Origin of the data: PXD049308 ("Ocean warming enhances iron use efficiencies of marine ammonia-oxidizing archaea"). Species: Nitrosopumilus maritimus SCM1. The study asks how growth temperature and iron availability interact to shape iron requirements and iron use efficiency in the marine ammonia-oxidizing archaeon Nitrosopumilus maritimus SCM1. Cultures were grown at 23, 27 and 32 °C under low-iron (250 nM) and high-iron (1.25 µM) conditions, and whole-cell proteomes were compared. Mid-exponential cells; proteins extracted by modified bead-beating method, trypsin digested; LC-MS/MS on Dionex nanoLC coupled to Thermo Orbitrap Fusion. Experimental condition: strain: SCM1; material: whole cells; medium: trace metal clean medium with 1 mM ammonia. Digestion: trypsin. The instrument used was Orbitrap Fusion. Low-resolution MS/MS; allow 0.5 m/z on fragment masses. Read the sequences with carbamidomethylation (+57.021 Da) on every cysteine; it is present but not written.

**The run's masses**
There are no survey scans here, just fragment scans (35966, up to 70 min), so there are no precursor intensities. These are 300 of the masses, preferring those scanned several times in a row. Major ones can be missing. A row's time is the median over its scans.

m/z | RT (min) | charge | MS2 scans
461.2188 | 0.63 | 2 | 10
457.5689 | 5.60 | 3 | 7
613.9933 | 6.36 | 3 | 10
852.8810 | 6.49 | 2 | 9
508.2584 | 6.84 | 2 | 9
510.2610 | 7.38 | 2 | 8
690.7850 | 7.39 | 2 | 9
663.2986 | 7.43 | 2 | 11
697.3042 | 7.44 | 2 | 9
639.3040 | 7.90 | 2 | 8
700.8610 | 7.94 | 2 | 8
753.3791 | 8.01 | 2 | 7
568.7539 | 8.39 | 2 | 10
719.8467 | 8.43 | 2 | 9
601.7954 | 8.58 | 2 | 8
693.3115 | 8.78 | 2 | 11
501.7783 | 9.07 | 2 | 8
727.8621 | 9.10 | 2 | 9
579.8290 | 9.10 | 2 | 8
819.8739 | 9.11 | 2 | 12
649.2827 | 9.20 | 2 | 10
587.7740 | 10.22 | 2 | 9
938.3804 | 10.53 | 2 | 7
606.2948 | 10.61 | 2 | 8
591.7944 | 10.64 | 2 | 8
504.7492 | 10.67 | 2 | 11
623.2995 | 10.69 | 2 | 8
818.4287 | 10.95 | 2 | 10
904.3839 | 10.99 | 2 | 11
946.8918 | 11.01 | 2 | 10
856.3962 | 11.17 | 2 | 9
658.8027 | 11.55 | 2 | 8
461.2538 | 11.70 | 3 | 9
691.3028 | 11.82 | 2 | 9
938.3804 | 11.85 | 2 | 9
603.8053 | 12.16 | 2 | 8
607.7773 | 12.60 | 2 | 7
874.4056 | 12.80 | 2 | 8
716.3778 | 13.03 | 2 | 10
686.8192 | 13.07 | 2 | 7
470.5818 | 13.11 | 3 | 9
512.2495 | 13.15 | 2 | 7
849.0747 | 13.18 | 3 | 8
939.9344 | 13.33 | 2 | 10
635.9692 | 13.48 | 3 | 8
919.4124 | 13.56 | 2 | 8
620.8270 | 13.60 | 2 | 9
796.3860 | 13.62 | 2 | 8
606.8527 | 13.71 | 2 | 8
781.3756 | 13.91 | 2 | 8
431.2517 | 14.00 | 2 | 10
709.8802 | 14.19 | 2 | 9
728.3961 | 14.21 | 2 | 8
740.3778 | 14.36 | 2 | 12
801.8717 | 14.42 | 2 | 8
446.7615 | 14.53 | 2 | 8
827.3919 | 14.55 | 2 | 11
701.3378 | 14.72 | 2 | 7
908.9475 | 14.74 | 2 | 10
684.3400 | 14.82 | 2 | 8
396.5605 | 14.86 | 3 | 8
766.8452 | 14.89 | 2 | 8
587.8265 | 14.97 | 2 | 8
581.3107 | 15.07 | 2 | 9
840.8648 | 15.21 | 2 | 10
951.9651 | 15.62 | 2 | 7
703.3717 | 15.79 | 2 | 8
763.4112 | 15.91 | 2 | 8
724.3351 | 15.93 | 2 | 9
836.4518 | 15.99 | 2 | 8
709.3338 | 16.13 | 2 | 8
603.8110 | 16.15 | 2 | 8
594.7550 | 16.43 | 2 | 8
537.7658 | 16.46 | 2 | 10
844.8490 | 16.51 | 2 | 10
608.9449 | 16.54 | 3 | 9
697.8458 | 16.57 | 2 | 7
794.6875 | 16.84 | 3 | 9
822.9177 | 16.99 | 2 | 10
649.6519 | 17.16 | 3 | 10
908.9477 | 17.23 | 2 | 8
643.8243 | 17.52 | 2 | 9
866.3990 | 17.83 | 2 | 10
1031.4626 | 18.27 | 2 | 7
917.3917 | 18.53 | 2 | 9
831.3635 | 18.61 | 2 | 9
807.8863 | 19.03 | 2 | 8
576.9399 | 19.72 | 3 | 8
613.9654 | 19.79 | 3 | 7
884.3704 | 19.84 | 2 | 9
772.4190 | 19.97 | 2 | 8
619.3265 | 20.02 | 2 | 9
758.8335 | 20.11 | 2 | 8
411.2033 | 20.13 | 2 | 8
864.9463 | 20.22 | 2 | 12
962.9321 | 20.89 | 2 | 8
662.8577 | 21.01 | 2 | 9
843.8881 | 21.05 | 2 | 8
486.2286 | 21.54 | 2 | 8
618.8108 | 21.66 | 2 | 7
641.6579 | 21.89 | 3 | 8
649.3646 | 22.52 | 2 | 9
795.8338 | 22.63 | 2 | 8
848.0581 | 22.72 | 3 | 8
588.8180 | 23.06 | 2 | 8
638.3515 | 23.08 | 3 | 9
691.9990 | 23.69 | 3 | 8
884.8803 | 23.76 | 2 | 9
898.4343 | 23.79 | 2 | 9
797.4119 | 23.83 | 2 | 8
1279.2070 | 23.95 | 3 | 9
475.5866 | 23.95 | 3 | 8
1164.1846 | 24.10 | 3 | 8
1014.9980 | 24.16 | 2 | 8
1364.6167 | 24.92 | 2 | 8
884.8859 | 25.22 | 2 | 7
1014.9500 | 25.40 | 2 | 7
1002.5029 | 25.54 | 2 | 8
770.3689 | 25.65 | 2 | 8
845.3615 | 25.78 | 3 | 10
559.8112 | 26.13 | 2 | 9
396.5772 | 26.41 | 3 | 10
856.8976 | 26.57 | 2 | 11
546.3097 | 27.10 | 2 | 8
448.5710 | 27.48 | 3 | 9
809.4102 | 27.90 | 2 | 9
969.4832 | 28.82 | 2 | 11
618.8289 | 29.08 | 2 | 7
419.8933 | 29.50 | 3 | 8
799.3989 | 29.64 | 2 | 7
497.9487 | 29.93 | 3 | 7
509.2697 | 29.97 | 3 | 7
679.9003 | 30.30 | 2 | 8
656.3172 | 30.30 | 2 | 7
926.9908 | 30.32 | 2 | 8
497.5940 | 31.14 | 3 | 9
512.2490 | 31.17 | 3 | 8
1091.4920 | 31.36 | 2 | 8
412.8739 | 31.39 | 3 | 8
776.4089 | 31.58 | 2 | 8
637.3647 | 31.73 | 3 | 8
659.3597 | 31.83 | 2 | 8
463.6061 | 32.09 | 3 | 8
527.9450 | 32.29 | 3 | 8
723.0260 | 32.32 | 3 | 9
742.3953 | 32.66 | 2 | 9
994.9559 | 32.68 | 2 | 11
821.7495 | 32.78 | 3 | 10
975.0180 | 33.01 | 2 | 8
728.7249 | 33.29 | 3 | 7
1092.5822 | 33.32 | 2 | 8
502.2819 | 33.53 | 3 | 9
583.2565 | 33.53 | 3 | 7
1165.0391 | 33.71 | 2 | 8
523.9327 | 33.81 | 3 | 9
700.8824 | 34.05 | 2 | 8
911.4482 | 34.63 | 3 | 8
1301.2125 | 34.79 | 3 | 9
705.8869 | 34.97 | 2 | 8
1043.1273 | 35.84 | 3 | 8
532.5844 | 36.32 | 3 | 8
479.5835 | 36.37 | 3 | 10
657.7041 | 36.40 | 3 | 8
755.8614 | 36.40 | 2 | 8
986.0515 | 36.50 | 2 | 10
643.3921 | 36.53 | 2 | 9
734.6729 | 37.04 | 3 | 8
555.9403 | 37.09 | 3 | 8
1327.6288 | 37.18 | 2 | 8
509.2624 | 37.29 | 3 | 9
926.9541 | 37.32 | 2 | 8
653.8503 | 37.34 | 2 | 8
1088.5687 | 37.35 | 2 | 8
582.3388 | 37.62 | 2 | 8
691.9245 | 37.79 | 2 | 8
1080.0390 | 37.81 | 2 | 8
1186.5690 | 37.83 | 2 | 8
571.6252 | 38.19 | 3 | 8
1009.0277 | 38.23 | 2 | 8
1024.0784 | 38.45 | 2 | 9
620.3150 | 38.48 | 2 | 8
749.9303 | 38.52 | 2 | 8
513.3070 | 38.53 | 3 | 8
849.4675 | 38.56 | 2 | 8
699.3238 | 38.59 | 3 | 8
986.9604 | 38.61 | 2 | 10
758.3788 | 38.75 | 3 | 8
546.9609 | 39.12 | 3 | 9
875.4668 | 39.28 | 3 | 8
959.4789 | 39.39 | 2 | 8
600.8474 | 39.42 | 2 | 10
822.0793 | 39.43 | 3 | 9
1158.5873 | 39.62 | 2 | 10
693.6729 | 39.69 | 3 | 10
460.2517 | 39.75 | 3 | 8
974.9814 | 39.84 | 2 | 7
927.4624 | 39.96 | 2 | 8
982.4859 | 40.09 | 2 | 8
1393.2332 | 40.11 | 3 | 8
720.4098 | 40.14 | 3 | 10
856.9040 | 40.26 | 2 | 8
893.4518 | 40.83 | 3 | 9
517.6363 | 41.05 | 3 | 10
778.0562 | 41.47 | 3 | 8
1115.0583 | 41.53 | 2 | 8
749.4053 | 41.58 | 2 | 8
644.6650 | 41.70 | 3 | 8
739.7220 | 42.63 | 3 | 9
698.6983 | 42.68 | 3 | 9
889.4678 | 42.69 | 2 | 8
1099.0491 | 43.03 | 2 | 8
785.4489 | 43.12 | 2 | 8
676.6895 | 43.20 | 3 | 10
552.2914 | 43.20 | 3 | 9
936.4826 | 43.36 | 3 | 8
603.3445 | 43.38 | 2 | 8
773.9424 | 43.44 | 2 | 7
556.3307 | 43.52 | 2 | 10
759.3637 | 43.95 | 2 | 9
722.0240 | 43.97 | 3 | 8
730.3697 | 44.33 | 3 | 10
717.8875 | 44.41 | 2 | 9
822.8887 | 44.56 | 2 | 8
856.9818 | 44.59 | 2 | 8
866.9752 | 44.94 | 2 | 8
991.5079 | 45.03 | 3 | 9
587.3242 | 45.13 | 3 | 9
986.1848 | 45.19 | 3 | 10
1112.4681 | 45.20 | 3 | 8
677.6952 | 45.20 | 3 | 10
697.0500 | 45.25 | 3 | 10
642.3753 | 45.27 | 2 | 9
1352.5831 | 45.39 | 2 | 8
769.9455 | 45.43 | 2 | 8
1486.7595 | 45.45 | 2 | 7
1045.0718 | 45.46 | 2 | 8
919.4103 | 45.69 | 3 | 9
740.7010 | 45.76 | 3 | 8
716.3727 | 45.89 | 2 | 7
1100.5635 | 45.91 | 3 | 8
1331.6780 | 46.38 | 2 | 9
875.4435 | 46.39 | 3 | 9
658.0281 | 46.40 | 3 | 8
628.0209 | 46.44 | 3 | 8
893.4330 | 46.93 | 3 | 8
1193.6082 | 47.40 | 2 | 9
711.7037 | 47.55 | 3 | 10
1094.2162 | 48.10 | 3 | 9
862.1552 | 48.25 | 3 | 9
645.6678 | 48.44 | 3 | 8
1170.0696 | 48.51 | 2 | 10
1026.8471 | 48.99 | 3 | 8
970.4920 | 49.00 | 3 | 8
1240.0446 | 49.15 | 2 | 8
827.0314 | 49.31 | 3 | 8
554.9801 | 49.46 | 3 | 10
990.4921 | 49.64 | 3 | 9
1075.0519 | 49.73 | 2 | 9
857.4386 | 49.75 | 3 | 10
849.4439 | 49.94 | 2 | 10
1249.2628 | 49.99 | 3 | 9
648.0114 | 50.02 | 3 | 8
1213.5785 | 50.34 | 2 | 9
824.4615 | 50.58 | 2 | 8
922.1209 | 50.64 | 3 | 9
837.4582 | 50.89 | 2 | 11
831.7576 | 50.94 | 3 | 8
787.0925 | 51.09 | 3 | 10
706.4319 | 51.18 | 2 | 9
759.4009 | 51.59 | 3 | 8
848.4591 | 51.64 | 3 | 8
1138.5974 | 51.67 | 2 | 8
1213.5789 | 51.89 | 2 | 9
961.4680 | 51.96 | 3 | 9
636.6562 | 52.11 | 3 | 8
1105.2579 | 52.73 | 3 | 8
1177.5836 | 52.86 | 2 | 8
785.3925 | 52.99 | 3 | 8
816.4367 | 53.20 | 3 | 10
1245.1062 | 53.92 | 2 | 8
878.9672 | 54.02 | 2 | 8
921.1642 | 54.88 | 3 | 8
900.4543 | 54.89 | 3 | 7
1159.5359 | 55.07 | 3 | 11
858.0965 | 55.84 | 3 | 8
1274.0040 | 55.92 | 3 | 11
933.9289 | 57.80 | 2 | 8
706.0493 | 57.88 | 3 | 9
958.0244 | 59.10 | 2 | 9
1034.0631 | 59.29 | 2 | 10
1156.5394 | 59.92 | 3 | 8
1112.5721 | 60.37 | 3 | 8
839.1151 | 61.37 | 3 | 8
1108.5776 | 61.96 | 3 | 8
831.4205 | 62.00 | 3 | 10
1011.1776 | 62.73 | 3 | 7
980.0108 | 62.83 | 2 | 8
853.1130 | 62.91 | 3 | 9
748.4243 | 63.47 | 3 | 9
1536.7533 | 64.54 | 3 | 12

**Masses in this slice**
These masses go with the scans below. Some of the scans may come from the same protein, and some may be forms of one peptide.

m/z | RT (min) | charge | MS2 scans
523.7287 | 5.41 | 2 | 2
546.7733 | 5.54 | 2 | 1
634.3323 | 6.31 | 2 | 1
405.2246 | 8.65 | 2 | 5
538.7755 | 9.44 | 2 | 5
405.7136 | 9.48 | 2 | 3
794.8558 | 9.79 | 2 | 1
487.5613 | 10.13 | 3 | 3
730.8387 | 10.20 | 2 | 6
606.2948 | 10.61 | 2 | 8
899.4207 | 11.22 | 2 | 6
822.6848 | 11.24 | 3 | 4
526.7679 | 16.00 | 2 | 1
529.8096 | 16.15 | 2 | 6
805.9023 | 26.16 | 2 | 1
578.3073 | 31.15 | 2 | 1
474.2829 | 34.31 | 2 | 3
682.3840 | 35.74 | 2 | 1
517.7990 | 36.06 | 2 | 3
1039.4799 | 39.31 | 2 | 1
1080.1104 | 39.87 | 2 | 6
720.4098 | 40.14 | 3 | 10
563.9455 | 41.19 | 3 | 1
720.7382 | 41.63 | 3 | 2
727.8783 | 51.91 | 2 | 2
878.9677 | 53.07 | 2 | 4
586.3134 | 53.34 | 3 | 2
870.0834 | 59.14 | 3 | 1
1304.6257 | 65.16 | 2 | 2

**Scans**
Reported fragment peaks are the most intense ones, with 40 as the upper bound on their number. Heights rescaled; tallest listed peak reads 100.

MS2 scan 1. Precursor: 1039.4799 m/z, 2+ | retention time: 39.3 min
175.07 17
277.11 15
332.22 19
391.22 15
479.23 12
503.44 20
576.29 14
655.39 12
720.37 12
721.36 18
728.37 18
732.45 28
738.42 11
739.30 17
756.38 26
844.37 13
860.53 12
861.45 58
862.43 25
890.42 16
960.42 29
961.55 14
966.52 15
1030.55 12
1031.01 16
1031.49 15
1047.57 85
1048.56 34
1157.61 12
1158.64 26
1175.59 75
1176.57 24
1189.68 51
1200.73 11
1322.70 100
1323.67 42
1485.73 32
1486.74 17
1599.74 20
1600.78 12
Fragment ions:
| m/z | ion |
|---|---|
| 503.44 | y4 |
| 732.45 | y6 +ND |
| 861.45 | y7 +E |
| 960.42 | y8 +V |
| 1047.57 | y9 +S |
| 1175.59 | y10 +Q |
| 1322.70 | y11 +F |
| 1485.73 | y12 +Y |
| 1599.74 | y13 +N |
| 479.23 | b4 |
| 756.38 | b6 +NY |
| 1031.49 | b8 +FQ |
| 844.37 | y7-NH3 |
| 1157.61 | y10-H2O |
| 1158.64 | y10-NH3 |
| 332.22 | b3-H2O |
| 576.29 | b5-NH3 |
| 738.42 | b6-H2O |
| 739.30 | b6-NH3 |
| 728.37 | a6 |
| 175.07 | y1 or a2 |
| 862.43 | y7 iso1 |
| 961.55 | y8 iso1 |
| 1048.56 | y9 iso1 |
| 1176.57 | y10 iso1 |
| 1323.67 | y11 iso1 |
| 1486.74 | y12 iso1 |
| 1600.78 | y13 iso1 |
Matches:
#1 TTFENYFQSVENDNTLR (confidence 0.99)
Protein: Histidine kinase (Nmar_1440, A9A3S4)

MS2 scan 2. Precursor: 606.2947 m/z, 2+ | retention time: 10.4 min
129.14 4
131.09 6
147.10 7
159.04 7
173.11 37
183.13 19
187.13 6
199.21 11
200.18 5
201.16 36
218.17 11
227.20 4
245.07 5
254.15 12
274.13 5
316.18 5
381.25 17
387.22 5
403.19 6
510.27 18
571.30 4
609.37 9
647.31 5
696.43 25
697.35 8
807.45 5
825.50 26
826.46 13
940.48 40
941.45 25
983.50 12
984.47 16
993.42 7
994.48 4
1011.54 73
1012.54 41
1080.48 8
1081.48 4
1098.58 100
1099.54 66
Fragment ions:
| m/z | ion |
|---|---|
| 147.10 | y1 +K |
| 218.17 | y2 +A |
| 381.25 | y3 +Y |
| 510.27 | y4 +E |
| 609.37 | y5 +V |
| 696.43 | y6 +S |
| 825.50 | y7 +E |
| 940.48 | y8 +D |
| 1011.54 | y9 +A |
| 1098.58 | y10 +S |
| 201.16 | b2 +IS |
| 387.22 | b4 +AD |
| 129.14 | y1-H2O |
| 807.45 | y7-H2O |
| 993.42 | y9-H2O |
| 1080.48 | y10-H2O |
| 183.13 | b2-H2O |
| 254.15 | b3-H2O |
| 173.11 | a2 |
| 697.35 | y6 iso1 |
| 826.46 | y7 iso1 |
| 941.45 | y8 iso1 |
| 1012.54 | y9 iso1 |
| 1099.54 | y10 iso1 |
Matches:
#1 ISADESVEYAK (confidence 0.99)
Protein: Enoyl-CoA hydratase/isomerase (Nmar_1308, A9A2G5)

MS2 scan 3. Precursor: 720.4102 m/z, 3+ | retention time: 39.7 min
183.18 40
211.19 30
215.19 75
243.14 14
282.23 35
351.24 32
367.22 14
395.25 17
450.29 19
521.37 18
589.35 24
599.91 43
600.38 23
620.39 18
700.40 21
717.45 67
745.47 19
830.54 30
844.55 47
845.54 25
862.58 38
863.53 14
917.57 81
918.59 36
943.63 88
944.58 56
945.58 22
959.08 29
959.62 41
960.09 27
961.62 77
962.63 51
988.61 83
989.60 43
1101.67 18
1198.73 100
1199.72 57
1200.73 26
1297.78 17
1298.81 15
Fragment ions:
| m/z | ion |
|---|---|
| 589.35 | y5 |
| 717.45 | y6 +Q |
| 830.54 | y7 +L |
| 917.57 | y8 +S |
| 988.61 | y9 +A |
| 1101.67 | y10 +L |
| 1198.73 | y11 +P |
| 599.91 | y11(2+) |
| 1297.78 | y12 +V |
| 959.08 | y18(2+) |
| 243.14 | b2 +EI |
| 862.58 | b8 |
| 961.62 | b9 +V |
| 700.40 | y6-NH3 |
| 282.23 | b3-H2O |
| 395.25 | b4-H2O |
| 745.47 | b7-H2O |
| 844.55 | b8-H2O |
| 943.63 | b9-H2O |
| 215.19 | a2 |
| 863.53 | b8 iso1 |
| 918.59 | y8 iso1 |
| 944.58 | b9-H2O iso1 |
| 962.63 | b9 iso1 |
| 989.60 | y9 iso1 |
| 1199.72 | y11 iso1 |
| 1298.81 | y12 iso1 |
Matches:
#1 EIGLVNHVVPLASLQEEALK (confidence 0.90)
Protein: Enoyl-CoA hydratase/isomerase (Nmar_1308, A9A2G5)

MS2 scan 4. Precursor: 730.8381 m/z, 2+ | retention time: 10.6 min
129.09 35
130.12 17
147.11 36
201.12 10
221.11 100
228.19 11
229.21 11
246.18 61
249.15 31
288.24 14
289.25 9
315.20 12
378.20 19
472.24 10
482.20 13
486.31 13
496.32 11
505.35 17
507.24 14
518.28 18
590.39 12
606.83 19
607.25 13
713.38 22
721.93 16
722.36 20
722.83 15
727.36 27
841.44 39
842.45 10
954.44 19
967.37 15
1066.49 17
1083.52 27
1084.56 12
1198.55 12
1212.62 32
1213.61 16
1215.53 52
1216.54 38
Fragment ions:
| m/z | ion |
|---|---|
| 147.11 | y1 +K |
| 246.18 | y2 +V |
| 590.39 | y5 +NDD |
| 727.36 | y6 +H |
| 841.44 | y7 +N |
| 954.44 | y8 +L |
| 1083.52 | y9 +E |
| 1212.62 | y10 +E |
| 606.83 | y10(2+) |
| 249.15 | b2 +TF |
| 378.20 | b3 +E |
| 507.24 | b4 +E |
| 1215.53 | b10 |
| 129.09 | y1-H2O |
| 228.19 | y2-H2O |
| 229.21 | y2-NH3 |
| 1066.49 | y9-NH3 |
| 967.37 | b8-H2O |
| 1198.55 | b10-NH3 |
| 221.11 | a2 |
| 721.93 | precursor-H2O(2+) |
| 842.45 | y7 iso1 |
| 1084.56 | y9 iso1 |
| 1213.61 | y10 iso1 |
| 1216.54 | b10 iso1 |
Matches:
#1 TFEELNHNDDVK (confidence 0.99)
Protein: Enoyl-CoA hydratase/isomerase (Nmar_1308, A9A2G5)

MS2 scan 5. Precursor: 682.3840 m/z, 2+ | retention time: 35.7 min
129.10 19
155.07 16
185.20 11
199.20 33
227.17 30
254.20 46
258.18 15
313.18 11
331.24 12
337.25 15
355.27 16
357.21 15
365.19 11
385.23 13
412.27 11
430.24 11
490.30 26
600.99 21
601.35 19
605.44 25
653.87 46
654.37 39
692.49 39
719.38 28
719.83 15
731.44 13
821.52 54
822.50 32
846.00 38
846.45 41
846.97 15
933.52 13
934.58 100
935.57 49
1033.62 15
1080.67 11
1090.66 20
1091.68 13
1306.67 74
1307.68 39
Fragment ions:
| m/z | ion |
|---|---|
| 605.44 | y5 |
| 692.49 | y6 +S |
| 821.52 | y7 +E |
| 934.58 | y8 +L |
| 1033.62 | y9 +V |
| 1090.66 | y10 +G |
| 331.24 | b4 |
| 430.24 | b5 +V |
| 155.07 | b2-H2O |
| 313.18 | b4-H2O |
| 412.27 | b5-H2O |
| 654.37 | b7-H2O |
| 731.44 | a8 |
| 822.50 | y7 iso1 |
| 935.57 | y8 iso1 |
| 1091.68 | y10 iso1 |
Matches:
#1 ATTGVLESGIFLR (confidence 0.99)
Protein: Ribose 5-phosphate isomerase A (Nmar_0218, A9A2Y6)

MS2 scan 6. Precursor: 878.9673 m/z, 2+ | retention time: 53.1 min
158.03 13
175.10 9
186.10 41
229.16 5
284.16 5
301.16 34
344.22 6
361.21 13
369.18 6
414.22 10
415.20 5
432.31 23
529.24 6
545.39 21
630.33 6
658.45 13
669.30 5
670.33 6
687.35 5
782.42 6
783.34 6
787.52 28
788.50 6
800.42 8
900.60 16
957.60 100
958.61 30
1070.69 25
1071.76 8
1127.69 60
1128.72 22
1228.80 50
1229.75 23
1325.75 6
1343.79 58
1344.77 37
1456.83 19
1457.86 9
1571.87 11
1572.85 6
Fragment ions:
| m/z | ion |
|---|---|
| 175.10 | y1 +R |
| 361.21 | y2 +W |
| 432.31 | y3 +A |
| 545.39 | y4 +L |
| 658.45 | y5 +I |
| 787.52 | y6 +E |
| 900.60 | y7 +L |
| 957.60 | y8 +G |
| 1070.69 | y9 +L |
| 1127.69 | y10 +G |
| 1228.80 | y11 +T |
| 1343.79 | y12 +D |
| 1456.83 | y13 +L |
| 1571.87 | y14 +D |
| 186.10 | b2 +NA |
| 301.16 | b3 +D |
| 414.22 | b4 +L |
| 529.24 | b5 +D |
| 630.33 | b6 +T |
| 687.35 | b7 +G |
| 800.42 | b8 +L |
| 344.22 | y2-NH3 |
| 284.16 | b3-NH3 |
| 669.30 | b7-H2O |
| 670.33 | b7-NH3 |
| 782.42 | b8-H2O |
| 158.03 | a2 or y1-NH3 |
| 788.50 | y6 iso1 |
| 958.61 | y8 iso1 |
| 1071.76 | y9 iso1 |
| 1128.72 | y10 iso1 |
| 1229.75 | y11 iso1 |
| 1344.77 | y12 iso1 |
| 1457.86 | y13 iso1 |
| 1572.85 | y14 iso1 |
Matches:
#1 NADLDTGLGLEILAWR (confidence 0.99)
Protein: Enoyl-CoA hydratase/isomerase (Nmar_1308, A9A2G5)

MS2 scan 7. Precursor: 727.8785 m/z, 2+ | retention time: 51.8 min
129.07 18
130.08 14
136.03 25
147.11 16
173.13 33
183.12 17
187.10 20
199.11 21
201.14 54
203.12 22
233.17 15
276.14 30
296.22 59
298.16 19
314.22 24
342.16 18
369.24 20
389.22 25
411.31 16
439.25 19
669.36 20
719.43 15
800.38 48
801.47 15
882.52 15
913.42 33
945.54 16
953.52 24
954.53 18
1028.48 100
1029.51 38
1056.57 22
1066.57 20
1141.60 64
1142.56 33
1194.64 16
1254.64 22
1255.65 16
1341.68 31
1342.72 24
Fragment ions:
| m/z | ion |
|---|---|
| 147.11 | y1 +K |
| 276.14 | y2 +E |
| 439.25 | y3 +Y |
| 669.36 | y5 +TE |
| 800.38 | y6 +M |
| 913.42 | y7 +I |
| 1028.48 | y8 +D |
| 1141.60 | y9 +L |
| 1254.64 | y10 +L |
| 1341.68 | y11 +S |
| 201.14 | b2 +IS |
| 314.22 | b3 +L |
| 129.07 | y1-H2O |
| 183.12 | b2-H2O |
| 296.22 | b3-H2O |
| 173.13 | a2 |
| 136.03 | Imm-Y |
| 801.47 | y6 iso1 |
| 1029.51 | y8 iso1 |
| 1142.56 | y9 iso1 |
| 1255.65 | y10 iso1 |
| 1342.72 | y11 iso1 |
Matches:
#1 ISLLDIMTEYEK (confidence 0.99)
Protein: DUF1722 domain-containing protein (Nmar_0974, A9A3D8)

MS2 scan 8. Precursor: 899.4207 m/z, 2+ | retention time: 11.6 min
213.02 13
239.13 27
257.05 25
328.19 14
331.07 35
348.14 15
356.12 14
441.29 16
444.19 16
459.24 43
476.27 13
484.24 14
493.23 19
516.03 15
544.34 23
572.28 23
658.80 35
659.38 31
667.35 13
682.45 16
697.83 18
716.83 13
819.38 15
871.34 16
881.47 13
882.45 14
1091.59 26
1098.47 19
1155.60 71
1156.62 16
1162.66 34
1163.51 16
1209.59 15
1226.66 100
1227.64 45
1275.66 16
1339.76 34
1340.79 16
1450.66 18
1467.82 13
Fragment ions:
| m/z | ion |
|---|---|
| 493.23 | y4 |
| 1098.47 | y10 |
| 1155.60 | y11 +G |
| 1226.66 | y12 +A |
| 1339.76 | y13 +I |
| 1467.82 | y14 +Q |
| 331.07 | b3 +MAQ |
| 459.24 | b4 +Q |
| 572.28 | b5 +I |
| 348.14 | y3-NH3 |
| 476.27 | y4-NH3 |
| 1209.59 | y12-NH3 |
| 1450.66 | y14-NH3 |
| 441.29 | b4-H2O |
| 682.45 | b7-H2O |
| 544.34 | a5 |
| 1156.62 | y11 iso1 |
| 1227.64 | y12 iso1 |
| 1340.79 | y13 iso1 |
Matches:
#1 MAQQIAGNSTM[+15.9949]GVQMSK (confidence 0.90)
Protein: Enoyl-CoA hydratase/isomerase (Nmar_1308, A9A2G5)

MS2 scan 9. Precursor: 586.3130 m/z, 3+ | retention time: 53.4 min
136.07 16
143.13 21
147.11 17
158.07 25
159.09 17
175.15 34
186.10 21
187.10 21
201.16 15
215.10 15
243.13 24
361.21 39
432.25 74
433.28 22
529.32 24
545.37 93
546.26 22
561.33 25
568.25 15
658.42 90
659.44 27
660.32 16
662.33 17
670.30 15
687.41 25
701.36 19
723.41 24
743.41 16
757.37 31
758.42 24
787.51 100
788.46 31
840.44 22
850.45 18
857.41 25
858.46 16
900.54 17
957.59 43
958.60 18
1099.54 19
Same neutral mass as scan 6, in a different charge state and at about the same time. The peaks in common include scan 6's y1, y2, y3, y4, y5, y6, y7 and y8.
Fragment ions:
| m/z | ion |
|---|---|
| 175.15 | y1 +R |
| 361.21 | y2 +W |
| 432.25 | y3 +A |
| 545.37 | y4 +L |
| 658.42 | y5 +I |
| 787.51 | y6 +E |
| 900.54 | y7 +L |
| 957.59 | y8 +G |
| 186.10 | b2 +NA |
| 529.32 | b5 +DLD |
| 687.41 | b7 +TG |
| 857.41 | b9 +LG |
| 1099.54 | b11 +LE |
| 670.30 | b7-NH3 |
| 840.44 | b9-NH3 |
| 158.07 | a2 or y1-NH3 |
| 159.09 | Imm-W |
| 433.28 | y3 iso1 |
| 546.26 | y4 iso1 |
| 659.44 | y5 iso1 |
| 788.46 | y6 iso1 |
| 858.46 | b9 iso1 |
| 958.60 | y8 iso1 |
Matches:
#1 NADLDTGLGLEILAWR (confidence 0.99)
Protein: Enoyl-CoA hydratase/isomerase (Nmar_1308, A9A2G5)

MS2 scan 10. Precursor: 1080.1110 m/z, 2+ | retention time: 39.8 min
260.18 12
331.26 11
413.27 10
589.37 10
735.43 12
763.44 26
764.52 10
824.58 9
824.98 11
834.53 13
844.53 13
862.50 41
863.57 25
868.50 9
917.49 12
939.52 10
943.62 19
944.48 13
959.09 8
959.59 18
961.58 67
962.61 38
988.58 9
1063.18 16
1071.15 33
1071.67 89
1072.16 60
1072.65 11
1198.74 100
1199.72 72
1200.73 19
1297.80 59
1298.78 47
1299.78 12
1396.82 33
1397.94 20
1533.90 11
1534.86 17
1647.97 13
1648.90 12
Same neutral mass as scan 3, at another charge and at about the same time. Recurring here: scan 3's b8, b9, y5, y8, y9, y11, y12 and y18(2+).
Fragment ions:
| m/z | ion |
|---|---|
| 260.18 | y2 +LK |
| 331.26 | y3 +A |
| 589.37 | y5 +EE |
| 917.49 | y8 +SLQ |
| 988.58 | y9 +A |
| 1198.74 | y11 +PL |
| 1297.80 | y12 +V |
| 1396.82 | y13 +V |
| 1533.90 | y14 +H |
| 1647.97 | y15 +N |
| 824.58 | y15(2+) |
| 959.09 | y18(2+) +GLV |
| 413.27 | b4 |
| 763.44 | b7 +VNH |
| 862.50 | b8 +V |
| 961.58 | b9 +V |
| 844.53 | b8-H2O |
| 943.62 | b9-H2O |
| 735.43 | a7 |
| 834.53 | a8 |
| 1071.15 | precursor-H2O(2+) |
| 764.52 | b7 iso1 |
| 863.57 | b8 iso1 |
| 962.61 | b9 iso1 |
| 1199.72 | y11 iso1 |
| 1298.78 | y12 iso1 |
| 1397.94 | y13 iso1 |
| 1648.90 | y15 iso1 |
Matches:
#1 EIGLVNHVVPLASLQEEALK (confidence 0.99)
Protein: Enoyl-CoA hydratase/isomerase (Nmar_1308, A9A2G5)

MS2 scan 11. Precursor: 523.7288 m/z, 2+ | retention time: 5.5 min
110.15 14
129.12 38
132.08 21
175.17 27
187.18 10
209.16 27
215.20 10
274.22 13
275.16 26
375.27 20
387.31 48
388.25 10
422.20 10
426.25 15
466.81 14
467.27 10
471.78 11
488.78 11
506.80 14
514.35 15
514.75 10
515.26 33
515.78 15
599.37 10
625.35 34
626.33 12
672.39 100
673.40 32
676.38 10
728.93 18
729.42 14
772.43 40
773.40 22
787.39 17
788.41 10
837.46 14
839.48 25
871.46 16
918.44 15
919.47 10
Fragment ions:
| m/z | ion |
|---|---|
| 175.17 | y1 +R |
| 387.31 | y3 +PD |
| 625.35 | y5 +TH |
| 772.43 | y6 +F |
| 466.81 | y7(2+) +C |
| 275.16 | b2 +NC |
| 422.20 | b3 +F |
| 514.75 | precursor-H2O(2+) |
| 110.15 | Imm-H |
| 388.25 | y3 iso1 |
| 626.33 | y5 iso1 |
| 773.40 | y6 iso1 |
Matches:
#1 NCFTHPDR (confidence 0.99)
Protein: Enoyl-CoA hydratase/isomerase (Nmar_1308, A9A2G5)

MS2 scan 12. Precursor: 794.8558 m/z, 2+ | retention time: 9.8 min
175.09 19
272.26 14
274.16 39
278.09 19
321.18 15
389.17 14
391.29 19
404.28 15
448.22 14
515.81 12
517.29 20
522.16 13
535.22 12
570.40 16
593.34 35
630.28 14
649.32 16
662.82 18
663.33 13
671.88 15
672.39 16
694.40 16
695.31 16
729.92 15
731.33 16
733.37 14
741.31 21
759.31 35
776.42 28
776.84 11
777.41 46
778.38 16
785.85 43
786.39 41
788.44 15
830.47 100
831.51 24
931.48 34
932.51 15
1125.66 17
Fragment ions:
| m/z | ion |
|---|---|
| 175.09 | y1 +R |
| 272.26 | y2 +P |
| 570.40 | y5 +VQA |
| 733.37 | y6 +Y |
| 830.47 | y7 +P |
| 931.48 | y8 +T |
| 1125.66 | y10 +GH |
| 671.88 | y12(2+) +GC |
| 759.31 | b7 |
| 741.31 | b7-H2O |
| 630.28 | a6 |
| 731.33 | a7 |
| 785.85 | precursor-H2O(2+) |
| 831.51 | y7 iso1 |
| 932.51 | y8 iso1 |
Matches:
#1 MDGCGHTPYVQAPR (confidence 0.99)
Protein: Alpha/beta hydrolase fold (Nmar_0994, A9A3F8)

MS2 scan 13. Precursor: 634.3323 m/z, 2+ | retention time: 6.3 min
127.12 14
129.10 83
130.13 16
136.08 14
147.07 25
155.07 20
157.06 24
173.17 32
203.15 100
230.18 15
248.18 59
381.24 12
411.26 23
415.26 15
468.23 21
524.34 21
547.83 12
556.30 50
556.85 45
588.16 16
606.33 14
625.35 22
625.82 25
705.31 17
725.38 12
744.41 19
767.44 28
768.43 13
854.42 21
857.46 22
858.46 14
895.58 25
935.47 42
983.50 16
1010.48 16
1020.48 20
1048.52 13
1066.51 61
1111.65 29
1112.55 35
Fragment ions:
| m/z | ion |
|---|---|
| 147.07 | y1 +K |
| 248.18 | y2 +T |
| 411.26 | y3 +Y |
| 524.34 | y4 +I |
| 767.44 | y6 +QD |
| 895.58 | y7 +K |
| 1010.48 | y8 +D |
| 1111.65 | y9 +T |
| 556.30 | y9(2+) |
| 157.06 | b2 +GV |
| 744.41 | b7 |
| 857.46 | b8 +I |
| 1020.48 | b9 +Y |
| 129.10 | a2 |
| 230.18 | a3 or y2-H2O |
| 625.35 | precursor-H2O(2+) |
| 136.08 | Imm-Y |
| 768.43 | y6 iso1 |
| 858.46 | b8 iso1 |
Matches:
#1 GVTDKQDIYTK (confidence 0.99)
Protein: Uncharacterized protein (Nmar_1739, A9A2V8)

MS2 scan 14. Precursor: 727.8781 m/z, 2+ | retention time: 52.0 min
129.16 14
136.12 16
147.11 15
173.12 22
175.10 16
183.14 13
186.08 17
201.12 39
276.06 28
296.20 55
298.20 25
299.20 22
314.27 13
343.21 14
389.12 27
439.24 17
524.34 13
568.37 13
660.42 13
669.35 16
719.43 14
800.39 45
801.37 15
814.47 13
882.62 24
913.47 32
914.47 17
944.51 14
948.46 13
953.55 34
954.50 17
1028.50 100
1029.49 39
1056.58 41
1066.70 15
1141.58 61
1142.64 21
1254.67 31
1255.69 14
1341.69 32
Same precursor as scan 7 and at about the same time. Shared peaks include that scan's y3, y5, y6, y7, y8, y9, y10 and y11.
Fragment ions:
| m/z | ion |
|---|---|
| 147.11 | y1 +K |
| 276.06 | y2 +E |
| 439.24 | y3 +Y |
| 568.37 | y4 +E |
| 669.35 | y5 +T |
| 800.39 | y6 +M |
| 913.47 | y7 +I |
| 1028.50 | y8 +D |
| 1141.58 | y9 +L |
| 1254.67 | y10 +L |
| 1341.69 | y11 +S |
| 201.12 | b2 +IS |
| 314.27 | b3 +L |
| 129.16 | y1-H2O |
| 183.14 | b2-H2O |
| 296.20 | b3-H2O |
| 524.34 | b5-H2O |
| 173.12 | a2 |
| 136.12 | Imm-Y |
| 801.37 | y6 iso1 |
| 914.47 | y7 iso1 |
| 1029.49 | y8 iso1 |
| 1142.64 | y9 iso1 |
| 1255.69 | y10 iso1 |
Matches:
#1 ISLLDIMTEYEK (confidence 0.99)
Protein: DUF1722 domain-containing protein (Nmar_0974, A9A3D8)

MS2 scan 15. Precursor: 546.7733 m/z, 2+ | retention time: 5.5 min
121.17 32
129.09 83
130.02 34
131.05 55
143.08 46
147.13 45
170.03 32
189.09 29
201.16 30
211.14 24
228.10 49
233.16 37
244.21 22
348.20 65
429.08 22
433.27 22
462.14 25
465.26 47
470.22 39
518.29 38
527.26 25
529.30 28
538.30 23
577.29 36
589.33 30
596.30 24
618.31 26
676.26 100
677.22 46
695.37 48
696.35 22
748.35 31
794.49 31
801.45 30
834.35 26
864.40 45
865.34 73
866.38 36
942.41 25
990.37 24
Fragment ions:
| m/z | ion |
|---|---|
| 147.13 | y1 +K |
| 794.49 | y7 |
| 865.34 | y8 +A |
| 433.27 | y8(2+) |
| 228.10 | b2 +LN |
| 129.09 | y1-H2O |
| 201.16 | y2-NH3 |
| 211.14 | b2-NH3 |
| 429.08 | b4-NH3 |
| 866.38 | y8 iso1 |
Matches:
#1 LNAM[+15.9949]NTDVAK (confidence 0.90)
Protein: Enoyl-CoA hydratase/isomerase (Nmar_1308, A9A2G5)

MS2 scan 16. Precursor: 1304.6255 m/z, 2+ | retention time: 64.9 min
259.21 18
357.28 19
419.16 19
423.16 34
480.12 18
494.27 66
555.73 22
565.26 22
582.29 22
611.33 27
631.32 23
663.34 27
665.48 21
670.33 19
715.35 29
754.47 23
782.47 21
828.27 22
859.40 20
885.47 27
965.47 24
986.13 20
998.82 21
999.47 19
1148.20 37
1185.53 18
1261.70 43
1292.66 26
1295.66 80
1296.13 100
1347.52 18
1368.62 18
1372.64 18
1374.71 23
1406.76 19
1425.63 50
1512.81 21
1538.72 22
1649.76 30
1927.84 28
Fragment ions:
| m/z | ion |
|---|---|
| 965.47 | y8 |
| 1368.62 | y12 |
| 1425.63 | y13 +G |
| 1538.72 | y14 +L |
| 1927.84 | y18 |
| 582.29 | b6 |
| 999.47 | b10 |
| 423.16 | b4-NH3 |
| 494.27 | b5-NH3 |
| 565.26 | b6-NH3 |
| 663.34 | b7-H2O |
| 1295.66 | precursor-H2O(2+) |
Matches:
#1 QPTIAAVNGFALGGGCELAMSCDIR (confidence 0.90)
Protein: Enoyl-CoA hydratase/isomerase (Nmar_1308, A9A2G5)

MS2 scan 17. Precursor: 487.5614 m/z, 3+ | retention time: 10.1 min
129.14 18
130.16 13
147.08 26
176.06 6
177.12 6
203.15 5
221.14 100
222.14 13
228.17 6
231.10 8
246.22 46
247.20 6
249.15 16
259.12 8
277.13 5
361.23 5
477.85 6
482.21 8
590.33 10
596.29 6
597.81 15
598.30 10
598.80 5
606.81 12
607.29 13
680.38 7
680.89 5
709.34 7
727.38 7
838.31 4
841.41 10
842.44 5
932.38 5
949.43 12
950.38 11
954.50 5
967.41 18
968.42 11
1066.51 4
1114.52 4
Same neutral mass as scan 4, in a different charge state and at about the same time. Shared peaks include that scan's b2, y1, y2, y5, y6, y7, y8 and y10(2+).
Fragment ions:
| m/z | ion |
|---|---|
| 147.08 | y1 +K |
| 246.22 | y2 +V |
| 361.23 | y3 +D |
| 590.33 | y5 +ND |
| 727.38 | y6 +H |
| 841.41 | y7 +N |
| 954.50 | y8 +L |
| 477.85 | y8(2+) |
| 606.81 | y10(2+) +EE |
| 680.38 | y11(2+) +F |
| 249.15 | b2 +TF |
| 129.14 | y1-H2O |
| 228.17 | y2-H2O |
| 709.34 | y6-H2O |
| 1066.51 | y9-NH3 |
| 597.81 | y10-H2O(2+) |
| 231.10 | b2-H2O |
| 967.41 | b8-H2O |
| 221.14 | a2 |
| 842.44 | y7 iso1 |
| 968.42 | b8-H2O iso1 |
Matches:
#1 TFEELNHNDDVK (confidence 0.99)
Protein: Enoyl-CoA hydratase/isomerase (Nmar_1308, A9A2G5)

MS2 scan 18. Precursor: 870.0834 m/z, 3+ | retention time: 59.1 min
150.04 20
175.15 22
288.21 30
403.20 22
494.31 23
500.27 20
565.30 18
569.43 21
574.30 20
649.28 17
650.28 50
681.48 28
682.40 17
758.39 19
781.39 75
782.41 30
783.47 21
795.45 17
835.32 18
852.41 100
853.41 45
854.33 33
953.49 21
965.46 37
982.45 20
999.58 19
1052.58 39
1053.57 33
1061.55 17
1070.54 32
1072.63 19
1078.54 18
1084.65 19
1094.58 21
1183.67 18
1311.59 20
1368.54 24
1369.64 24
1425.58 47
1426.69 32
The same neutral mass as scan 16, at another charge, but 6 min earlier. Recurring here: that scan's b10, y8, y12 and y13.
Fragment ions:
| m/z | ion |
|---|---|
| 175.15 | y1 +R |
| 288.21 | y2 +I |
| 403.20 | y3 +D |
| 650.28 | y5 +SC |
| 781.39 | y6 +M |
| 852.41 | y7 +A |
| 965.46 | y8 +L |
| 1094.58 | y9 +E |
| 1311.59 | y11 +GC |
| 1368.54 | y12 +G |
| 1425.58 | y13 +G |
| 681.48 | b7 |
| 795.45 | b8 +N |
| 999.58 | b10 +GF |
| 500.27 | b10(2+) |
| 1070.54 | b11 +A |
| 1183.67 | b12 +L |
| 649.28 | b14(2+) +GG |
| 835.32 | y7-NH3 |
| 494.31 | b5-NH3 |
| 565.30 | b6-NH3 |
| 982.45 | b10-NH3 |
| 1052.58 | b11-H2O |
| 782.41 | y6 iso1 |
| 853.41 | y7 iso1 |
| 1369.64 | y12 iso1 |
| 1426.69 | y13 iso1 |
Matches:
#1 QPTIAAVNGFALGGGCELAMSCDIR (confidence 0.99)
Protein: Enoyl-CoA hydratase/isomerase (Nmar_1308, A9A2G5)

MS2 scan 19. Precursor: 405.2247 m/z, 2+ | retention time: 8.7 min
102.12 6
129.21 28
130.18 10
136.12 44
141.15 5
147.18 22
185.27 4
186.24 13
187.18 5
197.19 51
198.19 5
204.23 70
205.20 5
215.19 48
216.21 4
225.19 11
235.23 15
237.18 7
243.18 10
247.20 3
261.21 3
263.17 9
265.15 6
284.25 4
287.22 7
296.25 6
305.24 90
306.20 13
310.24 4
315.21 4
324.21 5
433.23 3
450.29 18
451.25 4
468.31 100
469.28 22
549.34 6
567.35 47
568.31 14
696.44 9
Fragment ions:
| m/z | ion |
|---|---|
| 147.18 | y1 +K |
| 204.23 | y2 +G |
| 305.24 | y3 +T |
| 468.31 | y4 +Y |
| 567.35 | y5 +V |
| 284.25 | y5(2+) |
| 243.18 | b2 +EL |
| 129.21 | y1-H2O |
| 186.24 | y2-H2O |
| 287.22 | y3-H2O |
| 450.29 | y4-H2O |
| 549.34 | y5-H2O |
| 225.19 | b2-H2O |
| 324.21 | b3-H2O |
| 102.12 | a1 |
| 215.19 | a2 |
| 136.12 | Imm-Y |
| 469.28 | y4 iso1 |
| 568.31 | y5 iso1 |
Matches:
#1 ELVYTGK (confidence 0.99)
Protein: Enoyl-CoA hydratase/isomerase (Nmar_1308, A9A2G5)

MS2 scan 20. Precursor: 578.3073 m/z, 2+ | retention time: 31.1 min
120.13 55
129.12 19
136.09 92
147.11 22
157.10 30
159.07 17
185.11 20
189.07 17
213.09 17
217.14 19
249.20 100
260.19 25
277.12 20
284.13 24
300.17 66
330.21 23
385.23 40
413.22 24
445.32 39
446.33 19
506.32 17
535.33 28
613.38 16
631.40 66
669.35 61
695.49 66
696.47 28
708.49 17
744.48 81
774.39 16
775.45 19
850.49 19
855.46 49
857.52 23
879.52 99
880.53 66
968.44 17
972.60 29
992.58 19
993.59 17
Fragment ions:
| m/z | ion |
|---|---|
| 147.11 | y1 +K |
| 260.19 | y2 +L |
| 708.49 | y6 |
| 879.52 | y8 +GN |
| 992.58 | y9 +L |
| 277.12 | b2 +YL |
| 129.12 | y1-H2O |
| 249.20 | a2 |
| 120.13 | Imm-F |
| 880.53 | y8 iso1 |
Matches:
#1 YLGNFDSVLK (confidence 0.99)
Protein: Uncharacterized protein (Nmar_0043, A9A534)

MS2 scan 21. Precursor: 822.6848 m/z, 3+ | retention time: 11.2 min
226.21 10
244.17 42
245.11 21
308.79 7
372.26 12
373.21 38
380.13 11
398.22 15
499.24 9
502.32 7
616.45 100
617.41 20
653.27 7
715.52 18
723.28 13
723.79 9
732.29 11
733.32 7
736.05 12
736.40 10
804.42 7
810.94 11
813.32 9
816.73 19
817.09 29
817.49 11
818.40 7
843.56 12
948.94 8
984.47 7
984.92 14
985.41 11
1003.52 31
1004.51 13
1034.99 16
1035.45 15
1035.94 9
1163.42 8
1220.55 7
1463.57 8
Fragment ions:
| m/z | ion |
|---|---|
| 244.17 | y2 +PK |
| 372.26 | y3 +K |
| 616.45 | y5 +PF |
| 308.79 | y5(2+) |
| 715.52 | y6 +V |
| 843.56 | y7 +Q |
| 1003.52 | y8 +C |
| 948.94 | y16(2+) |
| 984.92 | y17(2+) +A |
| 1034.99 | y18(2+) +T |
| 398.22 | b3 +EMH |
| 499.24 | b4 +T |
| 1163.42 | b10 |
| 1220.55 | b11 +G |
| 1463.57 | b13 +NE |
| 226.21 | y2-H2O |
| 380.13 | b3-H2O |
| 653.27 | b6-H2O |
| 813.32 | b7-H2O |
| 985.41 | b9-H2O |
| 723.28 | b13-H2O(2+) or y12-H2O(2+) |
| 732.29 | b13(2+) or y12(2+) |
| 817.09 | precursor-H2O(3+) |
| 617.41 | y5 iso1 |
| 1004.51 | y8 iso1 |
Matches:
#1 EMHTATCGDCGNECQVPFKPK (confidence 0.99)
Protein: CxxC-x17-CxxC domain-containing protein (Nmar_0298, A9A410)

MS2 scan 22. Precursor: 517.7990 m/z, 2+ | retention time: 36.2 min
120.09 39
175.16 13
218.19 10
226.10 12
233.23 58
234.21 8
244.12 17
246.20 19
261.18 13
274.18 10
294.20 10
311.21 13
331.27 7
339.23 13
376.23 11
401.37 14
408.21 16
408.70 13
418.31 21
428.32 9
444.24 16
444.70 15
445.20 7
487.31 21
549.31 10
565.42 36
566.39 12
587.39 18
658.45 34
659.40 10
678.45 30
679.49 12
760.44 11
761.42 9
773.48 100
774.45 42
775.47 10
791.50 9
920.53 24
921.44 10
Fragment ions:
| m/z | ion |
|---|---|
| 218.19 | y2 +AK |
| 331.27 | y3 +L |
| 418.31 | y4 +S |
| 565.42 | y5 +F |
| 678.45 | y6 +L |
| 791.50 | y7 +I |
| 244.12 | b2 +EN |
| 226.10 | b2-H2O |
| 339.23 | b3-H2O |
| 120.09 | Imm-F |
| 566.39 | y5 iso1 |
| 679.49 | y6 iso1 |
Matches:
#1 ENILFSLAK (confidence 0.99)
Protein: Ribose 5-phosphate isomerase A (Nmar_0218, A9A2Y6)

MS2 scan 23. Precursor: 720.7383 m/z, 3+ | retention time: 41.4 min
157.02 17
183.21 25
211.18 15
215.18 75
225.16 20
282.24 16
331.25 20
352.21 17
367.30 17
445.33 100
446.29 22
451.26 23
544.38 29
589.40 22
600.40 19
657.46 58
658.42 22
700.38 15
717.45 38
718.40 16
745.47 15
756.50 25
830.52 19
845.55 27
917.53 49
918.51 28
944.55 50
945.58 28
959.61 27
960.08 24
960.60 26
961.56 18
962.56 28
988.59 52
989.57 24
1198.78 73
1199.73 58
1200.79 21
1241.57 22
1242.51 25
Against scan 3, the neutral mass is about 0.98 Da heavier. Recurring here: that scan's y5, y6, y7, y8, y9 and y11.
Fragment ions:
| m/z | ion |
|---|---|
| 331.25 | y3 +ALK |
| 589.40 | y5 +EE |
| 717.45 | y6 +Q |
| 830.52 | y7 +L |
| 917.53 | y8 +S |
| 988.59 | y9 +A |
| 1198.78 | y11 +PL |
| 959.61 | y18(2+) |
| 962.56 | b9 |
| 700.38 | y6-NH3 |
| 225.16 | b2-H2O |
| 282.24 | b3-H2O |
| 845.55 | b8-H2O |
| 944.55 | b9-H2O |
| 215.18 | a2 |
| 718.40 | y6 iso1 |
| 918.51 | y8 iso1 |
| 989.57 | y9 iso1 |
| 1199.73 | y11 iso1 |
Matches:
#1 EIGLVN[+0.9840]HVVPLASLQEEALK (confidence 0.65)
Protein: Enoyl-CoA hydratase/isomerase (Nmar_1308, A9A2G5), if the peptide is right

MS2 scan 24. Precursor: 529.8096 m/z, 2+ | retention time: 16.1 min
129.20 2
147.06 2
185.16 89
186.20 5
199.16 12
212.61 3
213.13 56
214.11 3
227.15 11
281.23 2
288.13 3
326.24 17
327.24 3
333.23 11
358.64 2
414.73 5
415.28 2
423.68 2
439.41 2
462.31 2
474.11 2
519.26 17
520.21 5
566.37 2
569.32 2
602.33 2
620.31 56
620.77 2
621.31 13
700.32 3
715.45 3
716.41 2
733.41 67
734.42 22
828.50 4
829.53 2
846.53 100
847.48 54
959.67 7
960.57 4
Fragment ions:
| m/z | ion |
|---|---|
| 147.06 | y1 +K |
| 333.23 | y3 +GE |
| 462.31 | y4 +E |
| 519.26 | y5 +G |
| 620.31 | y6 +T |
| 733.41 | y7 +L |
| 846.53 | y8 +I |
| 423.68 | y8(2+) |
| 959.67 | y9 +I |
| 213.13 | b2 +VI |
| 326.24 | b3 +I |
| 439.41 | b4 +L |
| 129.20 | y1-H2O |
| 602.33 | y6-H2O |
| 715.45 | y7-H2O |
| 828.50 | y8-H2O |
| 414.73 | y8-H2O(2+) |
| 185.16 | a2 |
| 520.21 | y5 iso1 |
| 734.42 | y7 iso1 |
| 847.48 | y8 iso1 |
| 960.57 | y9 iso1 |
Matches:
#1 VIILTGEGEK (confidence 0.99)
Protein: Enoyl-CoA hydratase/isomerase (Nmar_1308, A9A2G5)

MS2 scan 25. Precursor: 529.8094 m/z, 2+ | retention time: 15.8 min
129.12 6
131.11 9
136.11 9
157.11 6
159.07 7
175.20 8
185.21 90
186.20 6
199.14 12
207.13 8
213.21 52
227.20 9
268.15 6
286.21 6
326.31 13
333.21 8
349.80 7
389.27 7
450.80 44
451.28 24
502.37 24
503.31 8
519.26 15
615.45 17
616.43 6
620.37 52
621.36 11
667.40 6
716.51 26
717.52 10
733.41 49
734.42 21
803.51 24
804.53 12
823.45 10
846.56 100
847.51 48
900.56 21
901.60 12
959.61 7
The same precursor as scan 24 and at about the same time. The peaks in common include scan 24's b2, b3, y3, y5, y6, y7, y8 and y9.
Fragment ions:
| m/z | ion |
|---|---|
| 333.21 | y3 +GEK |
| 519.26 | y5 +GE |
| 620.37 | y6 +T |
| 733.41 | y7 +L |
| 846.56 | y8 +I |
| 959.61 | y9 +I |
| 213.21 | b2 +VI |
| 326.31 | b3 +I |
| 129.12 | y1-H2O |
| 185.21 | a2 |
| 621.36 | y6 iso1 |
| 734.42 | y7 iso1 |
| 847.51 | y8 iso1 |
Matches:
#1 VIILTGEGEK (confidence 0.99)
Protein: Enoyl-CoA hydratase/isomerase (Nmar_1308, A9A2G5)

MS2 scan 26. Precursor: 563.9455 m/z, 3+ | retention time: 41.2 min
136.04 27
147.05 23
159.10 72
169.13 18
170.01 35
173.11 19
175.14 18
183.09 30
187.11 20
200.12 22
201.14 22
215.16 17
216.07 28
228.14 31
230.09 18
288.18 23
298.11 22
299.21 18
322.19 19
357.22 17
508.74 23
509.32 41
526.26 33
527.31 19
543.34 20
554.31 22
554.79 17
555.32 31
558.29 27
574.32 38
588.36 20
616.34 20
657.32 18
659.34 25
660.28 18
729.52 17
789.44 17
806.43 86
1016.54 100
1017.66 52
Fragment ions:
| m/z | ion |
|---|---|
| 175.14 | y1 +R |
| 322.19 | y2 +F |
| 230.09 | y3(2+) +H |
| 588.36 | y4 +E |
| 659.34 | y5 +A |
| 806.43 | y6 +F |
| 1016.54 | y8 +PI |
| 508.74 | y8(2+) |
| 574.32 | y9(2+) +M |
| 543.34 | b4 |
| 616.34 | b10(2+) |
| 789.44 | y6-NH3 |
| 298.11 | b2-H2O |
| 526.26 | b4-NH3 |
| 657.32 | b5-NH3 |
| 288.18 | a2 |
| 558.29 | precursor-H2O(3+) |
| 159.10 | Imm-W |
| 1017.66 | y8 iso1 |
Matches:
#1 WEQVMPIFAEHFR (confidence 0.99)
Protein: Alpha/beta hydrolase fold (Nmar_0994, A9A3F8)

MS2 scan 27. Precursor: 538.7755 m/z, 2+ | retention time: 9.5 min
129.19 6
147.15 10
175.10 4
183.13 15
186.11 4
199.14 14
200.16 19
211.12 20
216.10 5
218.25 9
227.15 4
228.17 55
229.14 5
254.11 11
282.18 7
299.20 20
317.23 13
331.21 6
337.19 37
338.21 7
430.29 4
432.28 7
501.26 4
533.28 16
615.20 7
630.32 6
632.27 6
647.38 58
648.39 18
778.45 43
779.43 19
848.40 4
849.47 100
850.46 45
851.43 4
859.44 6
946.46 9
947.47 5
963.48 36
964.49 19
Relative to scan 15, this peptide measures about 16.00 Da lighter. Shared peaks include that scan's b2 and y1. Moved by the same mass: that scan's y7 to 778.45, y8 to 849.47.
Fragment ions:
| m/z | ion |
|---|---|
| 147.15 | y1 +K |
| 218.25 | y2 +A |
| 317.23 | y3 +V |
| 432.28 | y4 +D |
| 533.28 | y5 +T |
| 647.38 | y6 +N |
| 778.45 | y7 +M |
| 849.47 | y8 +A |
| 963.48 | y9 +N |
| 228.17 | b2 +LN |
| 299.20 | b3 +A |
| 430.29 | b4 +M |
| 859.44 | b8 |
| 129.19 | y1-H2O |
| 630.32 | y6-NH3 |
| 946.46 | y9-NH3 |
| 211.12 | b2-NH3 |
| 282.18 | b3-NH3 |
| 200.16 | a2 or y2-H2O |
| 648.39 | y6 iso1 |
| 779.43 | y7 iso1 |
| 850.46 | y8 iso1 |
| 947.47 | y9-NH3 iso1 |
| 964.49 | y9 iso1 |
Matches:
#1 LNAMNTDVAK (confidence 0.99)
Protein: Enoyl-CoA hydratase/isomerase (Nmar_1308, A9A2G5)

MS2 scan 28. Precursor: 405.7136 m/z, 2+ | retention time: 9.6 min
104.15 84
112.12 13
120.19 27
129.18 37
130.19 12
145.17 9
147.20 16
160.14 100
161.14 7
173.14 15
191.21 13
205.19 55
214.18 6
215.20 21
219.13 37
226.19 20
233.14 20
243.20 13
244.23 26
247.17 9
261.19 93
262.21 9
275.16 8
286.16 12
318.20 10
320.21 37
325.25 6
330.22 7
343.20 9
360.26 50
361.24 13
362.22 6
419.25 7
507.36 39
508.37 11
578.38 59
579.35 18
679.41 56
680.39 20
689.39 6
Fragment ions:
| m/z | ion |
|---|---|
| 147.20 | y1 +K |
| 261.19 | y2 +N |
| 360.26 | y3 +V |
| 507.36 | y4 +F |
| 578.38 | y5 +A |
| 679.41 | y6 +T |
| 233.14 | b2 +MT |
| 129.18 | y1-H2O |
| 243.20 | y2-H2O |
| 244.23 | y2-NH3 |
| 343.20 | y3-NH3 |
| 215.20 | b2-H2O |
| 286.16 | b3-H2O |
| 205.19 | a2 |
| 120.19 | Imm-F |
| 361.24 | y3 iso1 |
| 508.37 | y4 iso1 |
| 579.35 | y5 iso1 |
| 680.39 | y6 iso1 |
Matches:
#1 MTAFVNK (confidence 0.99)
Protein: Enoyl-CoA hydratase/isomerase (Nmar_1308, A9A2G5)

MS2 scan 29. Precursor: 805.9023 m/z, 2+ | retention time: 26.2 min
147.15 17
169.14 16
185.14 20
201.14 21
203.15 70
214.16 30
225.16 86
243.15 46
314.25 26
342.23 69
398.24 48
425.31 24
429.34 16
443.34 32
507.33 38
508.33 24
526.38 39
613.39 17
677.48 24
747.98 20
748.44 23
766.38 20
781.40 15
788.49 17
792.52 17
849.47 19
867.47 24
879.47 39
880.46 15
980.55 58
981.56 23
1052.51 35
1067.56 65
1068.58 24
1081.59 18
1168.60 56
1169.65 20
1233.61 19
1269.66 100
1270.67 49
Fragment ions:
| m/z | ion |
|---|---|
| 147.15 | y1 +K |
| 507.33 | y4 +CTV |
| 677.48 | y6 +GI |
| 792.52 | y7 +D |
| 879.47 | y8 +S |
| 980.55 | y9 +T |
| 1067.56 | y10 +S |
| 1168.60 | y11 +T |
| 1269.66 | y12 +T |
| 243.15 | b2 +[+42.0106]-SL |
| 342.23 | b3 +V |
| 443.34 | b4 +T |
| 225.16 | b2-H2O |
| 425.31 | b4-H2O |
| 526.38 | b5-H2O |
| 613.39 | b6-H2O |
| 314.25 | a3 |
| 880.46 | y8 iso1 |
| 981.56 | y9 iso1 |
| 1068.58 | y10 iso1 |
| 1169.65 | y11 iso1 |
| 1270.67 | y12 iso1 |
Matches:
#1 [+42.0106]-SLVTTSTSDGICTVK (confidence 0.99)
Protein: Enoyl-CoA hydratase/isomerase (Nmar_1308, A9A2G5)

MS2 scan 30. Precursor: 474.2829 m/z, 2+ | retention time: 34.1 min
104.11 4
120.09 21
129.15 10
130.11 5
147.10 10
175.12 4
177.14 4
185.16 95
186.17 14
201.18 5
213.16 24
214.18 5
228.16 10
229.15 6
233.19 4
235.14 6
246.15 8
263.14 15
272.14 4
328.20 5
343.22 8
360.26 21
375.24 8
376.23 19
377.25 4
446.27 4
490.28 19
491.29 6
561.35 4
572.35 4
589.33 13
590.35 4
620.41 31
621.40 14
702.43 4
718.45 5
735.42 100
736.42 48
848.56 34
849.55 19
Fragment ions:
| m/z | ion |
|---|---|
| 147.10 | y1 +K |
| 246.15 | y2 +V |
| 360.26 | y3 +N |
| 620.41 | y5 +FL |
| 735.42 | y6 +D |
| 848.56 | y7 +L |
| 213.16 | b2 +VL |
| 328.20 | b3 +D |
| 702.43 | b6 +FLN |
| 129.15 | y1-H2O |
| 228.16 | y2-H2O |
| 343.22 | y3-NH3 |
| 718.45 | y6-NH3 |
| 185.16 | a2 |
| 120.09 | Imm-F |
| 621.40 | y5 iso1 |
| 736.42 | y6 iso1 |
| 849.55 | y7 iso1 |
Matches:
#1 VLDFLNVK (confidence 0.99)
Protein: Alpha/beta hydrolase fold (Nmar_0994, A9A3F8)

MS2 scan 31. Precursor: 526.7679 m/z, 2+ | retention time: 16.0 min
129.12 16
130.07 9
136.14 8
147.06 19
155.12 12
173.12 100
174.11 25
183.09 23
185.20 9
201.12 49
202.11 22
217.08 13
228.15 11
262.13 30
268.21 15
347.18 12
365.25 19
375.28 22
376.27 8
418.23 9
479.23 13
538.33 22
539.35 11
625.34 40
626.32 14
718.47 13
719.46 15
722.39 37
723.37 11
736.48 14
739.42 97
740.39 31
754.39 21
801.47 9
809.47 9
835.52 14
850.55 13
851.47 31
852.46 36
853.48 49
Fragment ions:
| m/z | ion |
|---|---|
| 147.06 | y1 +K |
| 262.13 | y2 +D |
| 375.28 | y3 +L |
| 538.33 | y4 +Y |
| 625.34 | y5 +S |
| 739.42 | y6 +N |
| 852.46 | y7 +I |
| 201.12 | b2 +EA |
| 129.12 | y1-H2O |
| 722.39 | y6-NH3 |
| 183.09 | b2-H2O |
| 173.12 | a2 |
| 136.14 | Imm-Y |
| 626.32 | y5 iso1 |
| 723.37 | y6-NH3 iso1 |
| 740.39 | y6 iso1 |
Matches:
#1 EAINSYLDK (confidence 0.99)
Protein: Uncharacterized protein (Nmar_1739, A9A2V8)

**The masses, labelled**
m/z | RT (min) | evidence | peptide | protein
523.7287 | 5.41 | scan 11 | NCFTHPDR | Enoyl-CoA hydratase/isomerase (A9A2G5)
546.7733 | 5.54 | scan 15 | LNAM[+15.9949]NTDVAK | Enoyl-CoA hydratase/isomerase (A9A2G5)
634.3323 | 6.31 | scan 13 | GVTDKQDIYTK | Uncharacterized protein (A9A2V8)
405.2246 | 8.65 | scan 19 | ELVYTGK | Enoyl-CoA hydratase/isomerase (A9A2G5)
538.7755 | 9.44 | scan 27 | LNAMNTDVAK | Enoyl-CoA hydratase/isomerase (A9A2G5)
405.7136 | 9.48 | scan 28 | MTAFVNK | Enoyl-CoA hydratase/isomerase (A9A2G5)
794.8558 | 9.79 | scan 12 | MDGCGHTPYVQAPR | Alpha/beta hydrolase fold (A9A3F8)
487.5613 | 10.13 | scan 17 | TFEELNHNDDVK | Enoyl-CoA hydratase/isomerase (A9A2G5)
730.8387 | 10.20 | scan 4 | TFEELNHNDDVK | Enoyl-CoA hydratase/isomerase (A9A2G5)
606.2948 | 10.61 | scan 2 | ISADESVEYAK | Enoyl-CoA hydratase/isomerase (A9A2G5)
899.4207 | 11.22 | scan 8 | MAQQIAGNSTM[+15.9949]GVQMSK | Enoyl-CoA hydratase/isomerase (A9A2G5)
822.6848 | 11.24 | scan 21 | EMHTATCGDCGNECQVPFKPK | CxxC-x17-CxxC domain-containing protein (A9A410)
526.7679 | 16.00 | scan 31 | EAINSYLDK | Uncharacterized protein (A9A2V8)
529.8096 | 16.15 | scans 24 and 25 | VIILTGEGEK | Enoyl-CoA hydratase/isomerase (A9A2G5)
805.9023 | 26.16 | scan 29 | [+42.0106]-SLVTTSTSDGICTVK | Enoyl-CoA hydratase/isomerase (A9A2G5)
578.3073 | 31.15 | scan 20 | YLGNFDSVLK | Uncharacterized protein (A9A534)
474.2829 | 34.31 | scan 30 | VLDFLNVK | Alpha/beta hydrolase fold (A9A3F8)
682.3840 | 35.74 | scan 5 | ATTGVLESGIFLR | Ribose 5-phosphate isomerase A (A9A2Y6)
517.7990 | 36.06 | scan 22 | ENILFSLAK | Ribose 5-phosphate isomerase A (A9A2Y6)
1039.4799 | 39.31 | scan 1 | TTFENYFQSVENDNTLR | Histidine kinase (A9A3S4)
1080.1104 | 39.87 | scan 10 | EIGLVNHVVPLASLQEEALK | Enoyl-CoA hydratase/isomerase (A9A2G5)
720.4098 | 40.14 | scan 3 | EIGLVNHVVPLASLQEEALK | Enoyl-CoA hydratase/isomerase (A9A2G5)
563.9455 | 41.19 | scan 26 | WEQVMPIFAEHFR | Alpha/beta hydrolase fold (A9A3F8)
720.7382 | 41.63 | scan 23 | EIGLVN[+0.9840]HVVPLASLQEEALK (uncertain) | Enoyl-CoA hydratase/isomerase (A9A2G5), if the peptide is right
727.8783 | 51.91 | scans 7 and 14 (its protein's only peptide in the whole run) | ISLLDIMTEYEK | DUF1722 domain-containing protein (A9A3D8) (rests on one peptide)
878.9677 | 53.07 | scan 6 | NADLDTGLGLEILAWR | Enoyl-CoA hydratase/isomerase (A9A2G5)
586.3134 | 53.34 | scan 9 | NADLDTGLGLEILAWR | Enoyl-CoA hydratase/isomerase (A9A2G5)
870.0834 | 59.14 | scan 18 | QPTIAAVNGFALGGGCELAMSCDIR | Enoyl-CoA hydratase/isomerase (A9A2G5)
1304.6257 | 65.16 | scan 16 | QPTIAAVNGFALGGGCELAMSCDIR | Enoyl-CoA hydratase/isomerase (A9A2G5)

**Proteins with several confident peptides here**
- Scans 2, 3, 4, 6, 8, 9, 10, 11, 15, 16, 17, 18, 19, 24, 25, 27, 28 and 29: 12 peptides of Enoyl-CoA hydratase/isomerase (Nmar_1308, A9A2G5). These scans cover residues 2-16, 23-32, 37-58, 72-82, 96-120, 158-164, 173-209, 217-240 and 244-250 of its 253 residues. Scan 23 may belong here too.
- Scans 5 and 22: 2 peptides of Ribose 5-phosphate isomerase A (Nmar_0218, A9A2Y6). These scans cover residues 106-114 and 195-207 of its 224 residues.
- Scans 12, 26 and 30: 3 peptides of Alpha/beta hydrolase fold (Nmar_0994, A9A3F8). These scans cover residues 56-68, 255-268 and 274-281 of its 281 residues.
- Scans 13 and 31: 2 peptides of Uncharacterized protein (Nmar_1739, A9A2V8). These scans cover residues 12-31 of its 76 residues.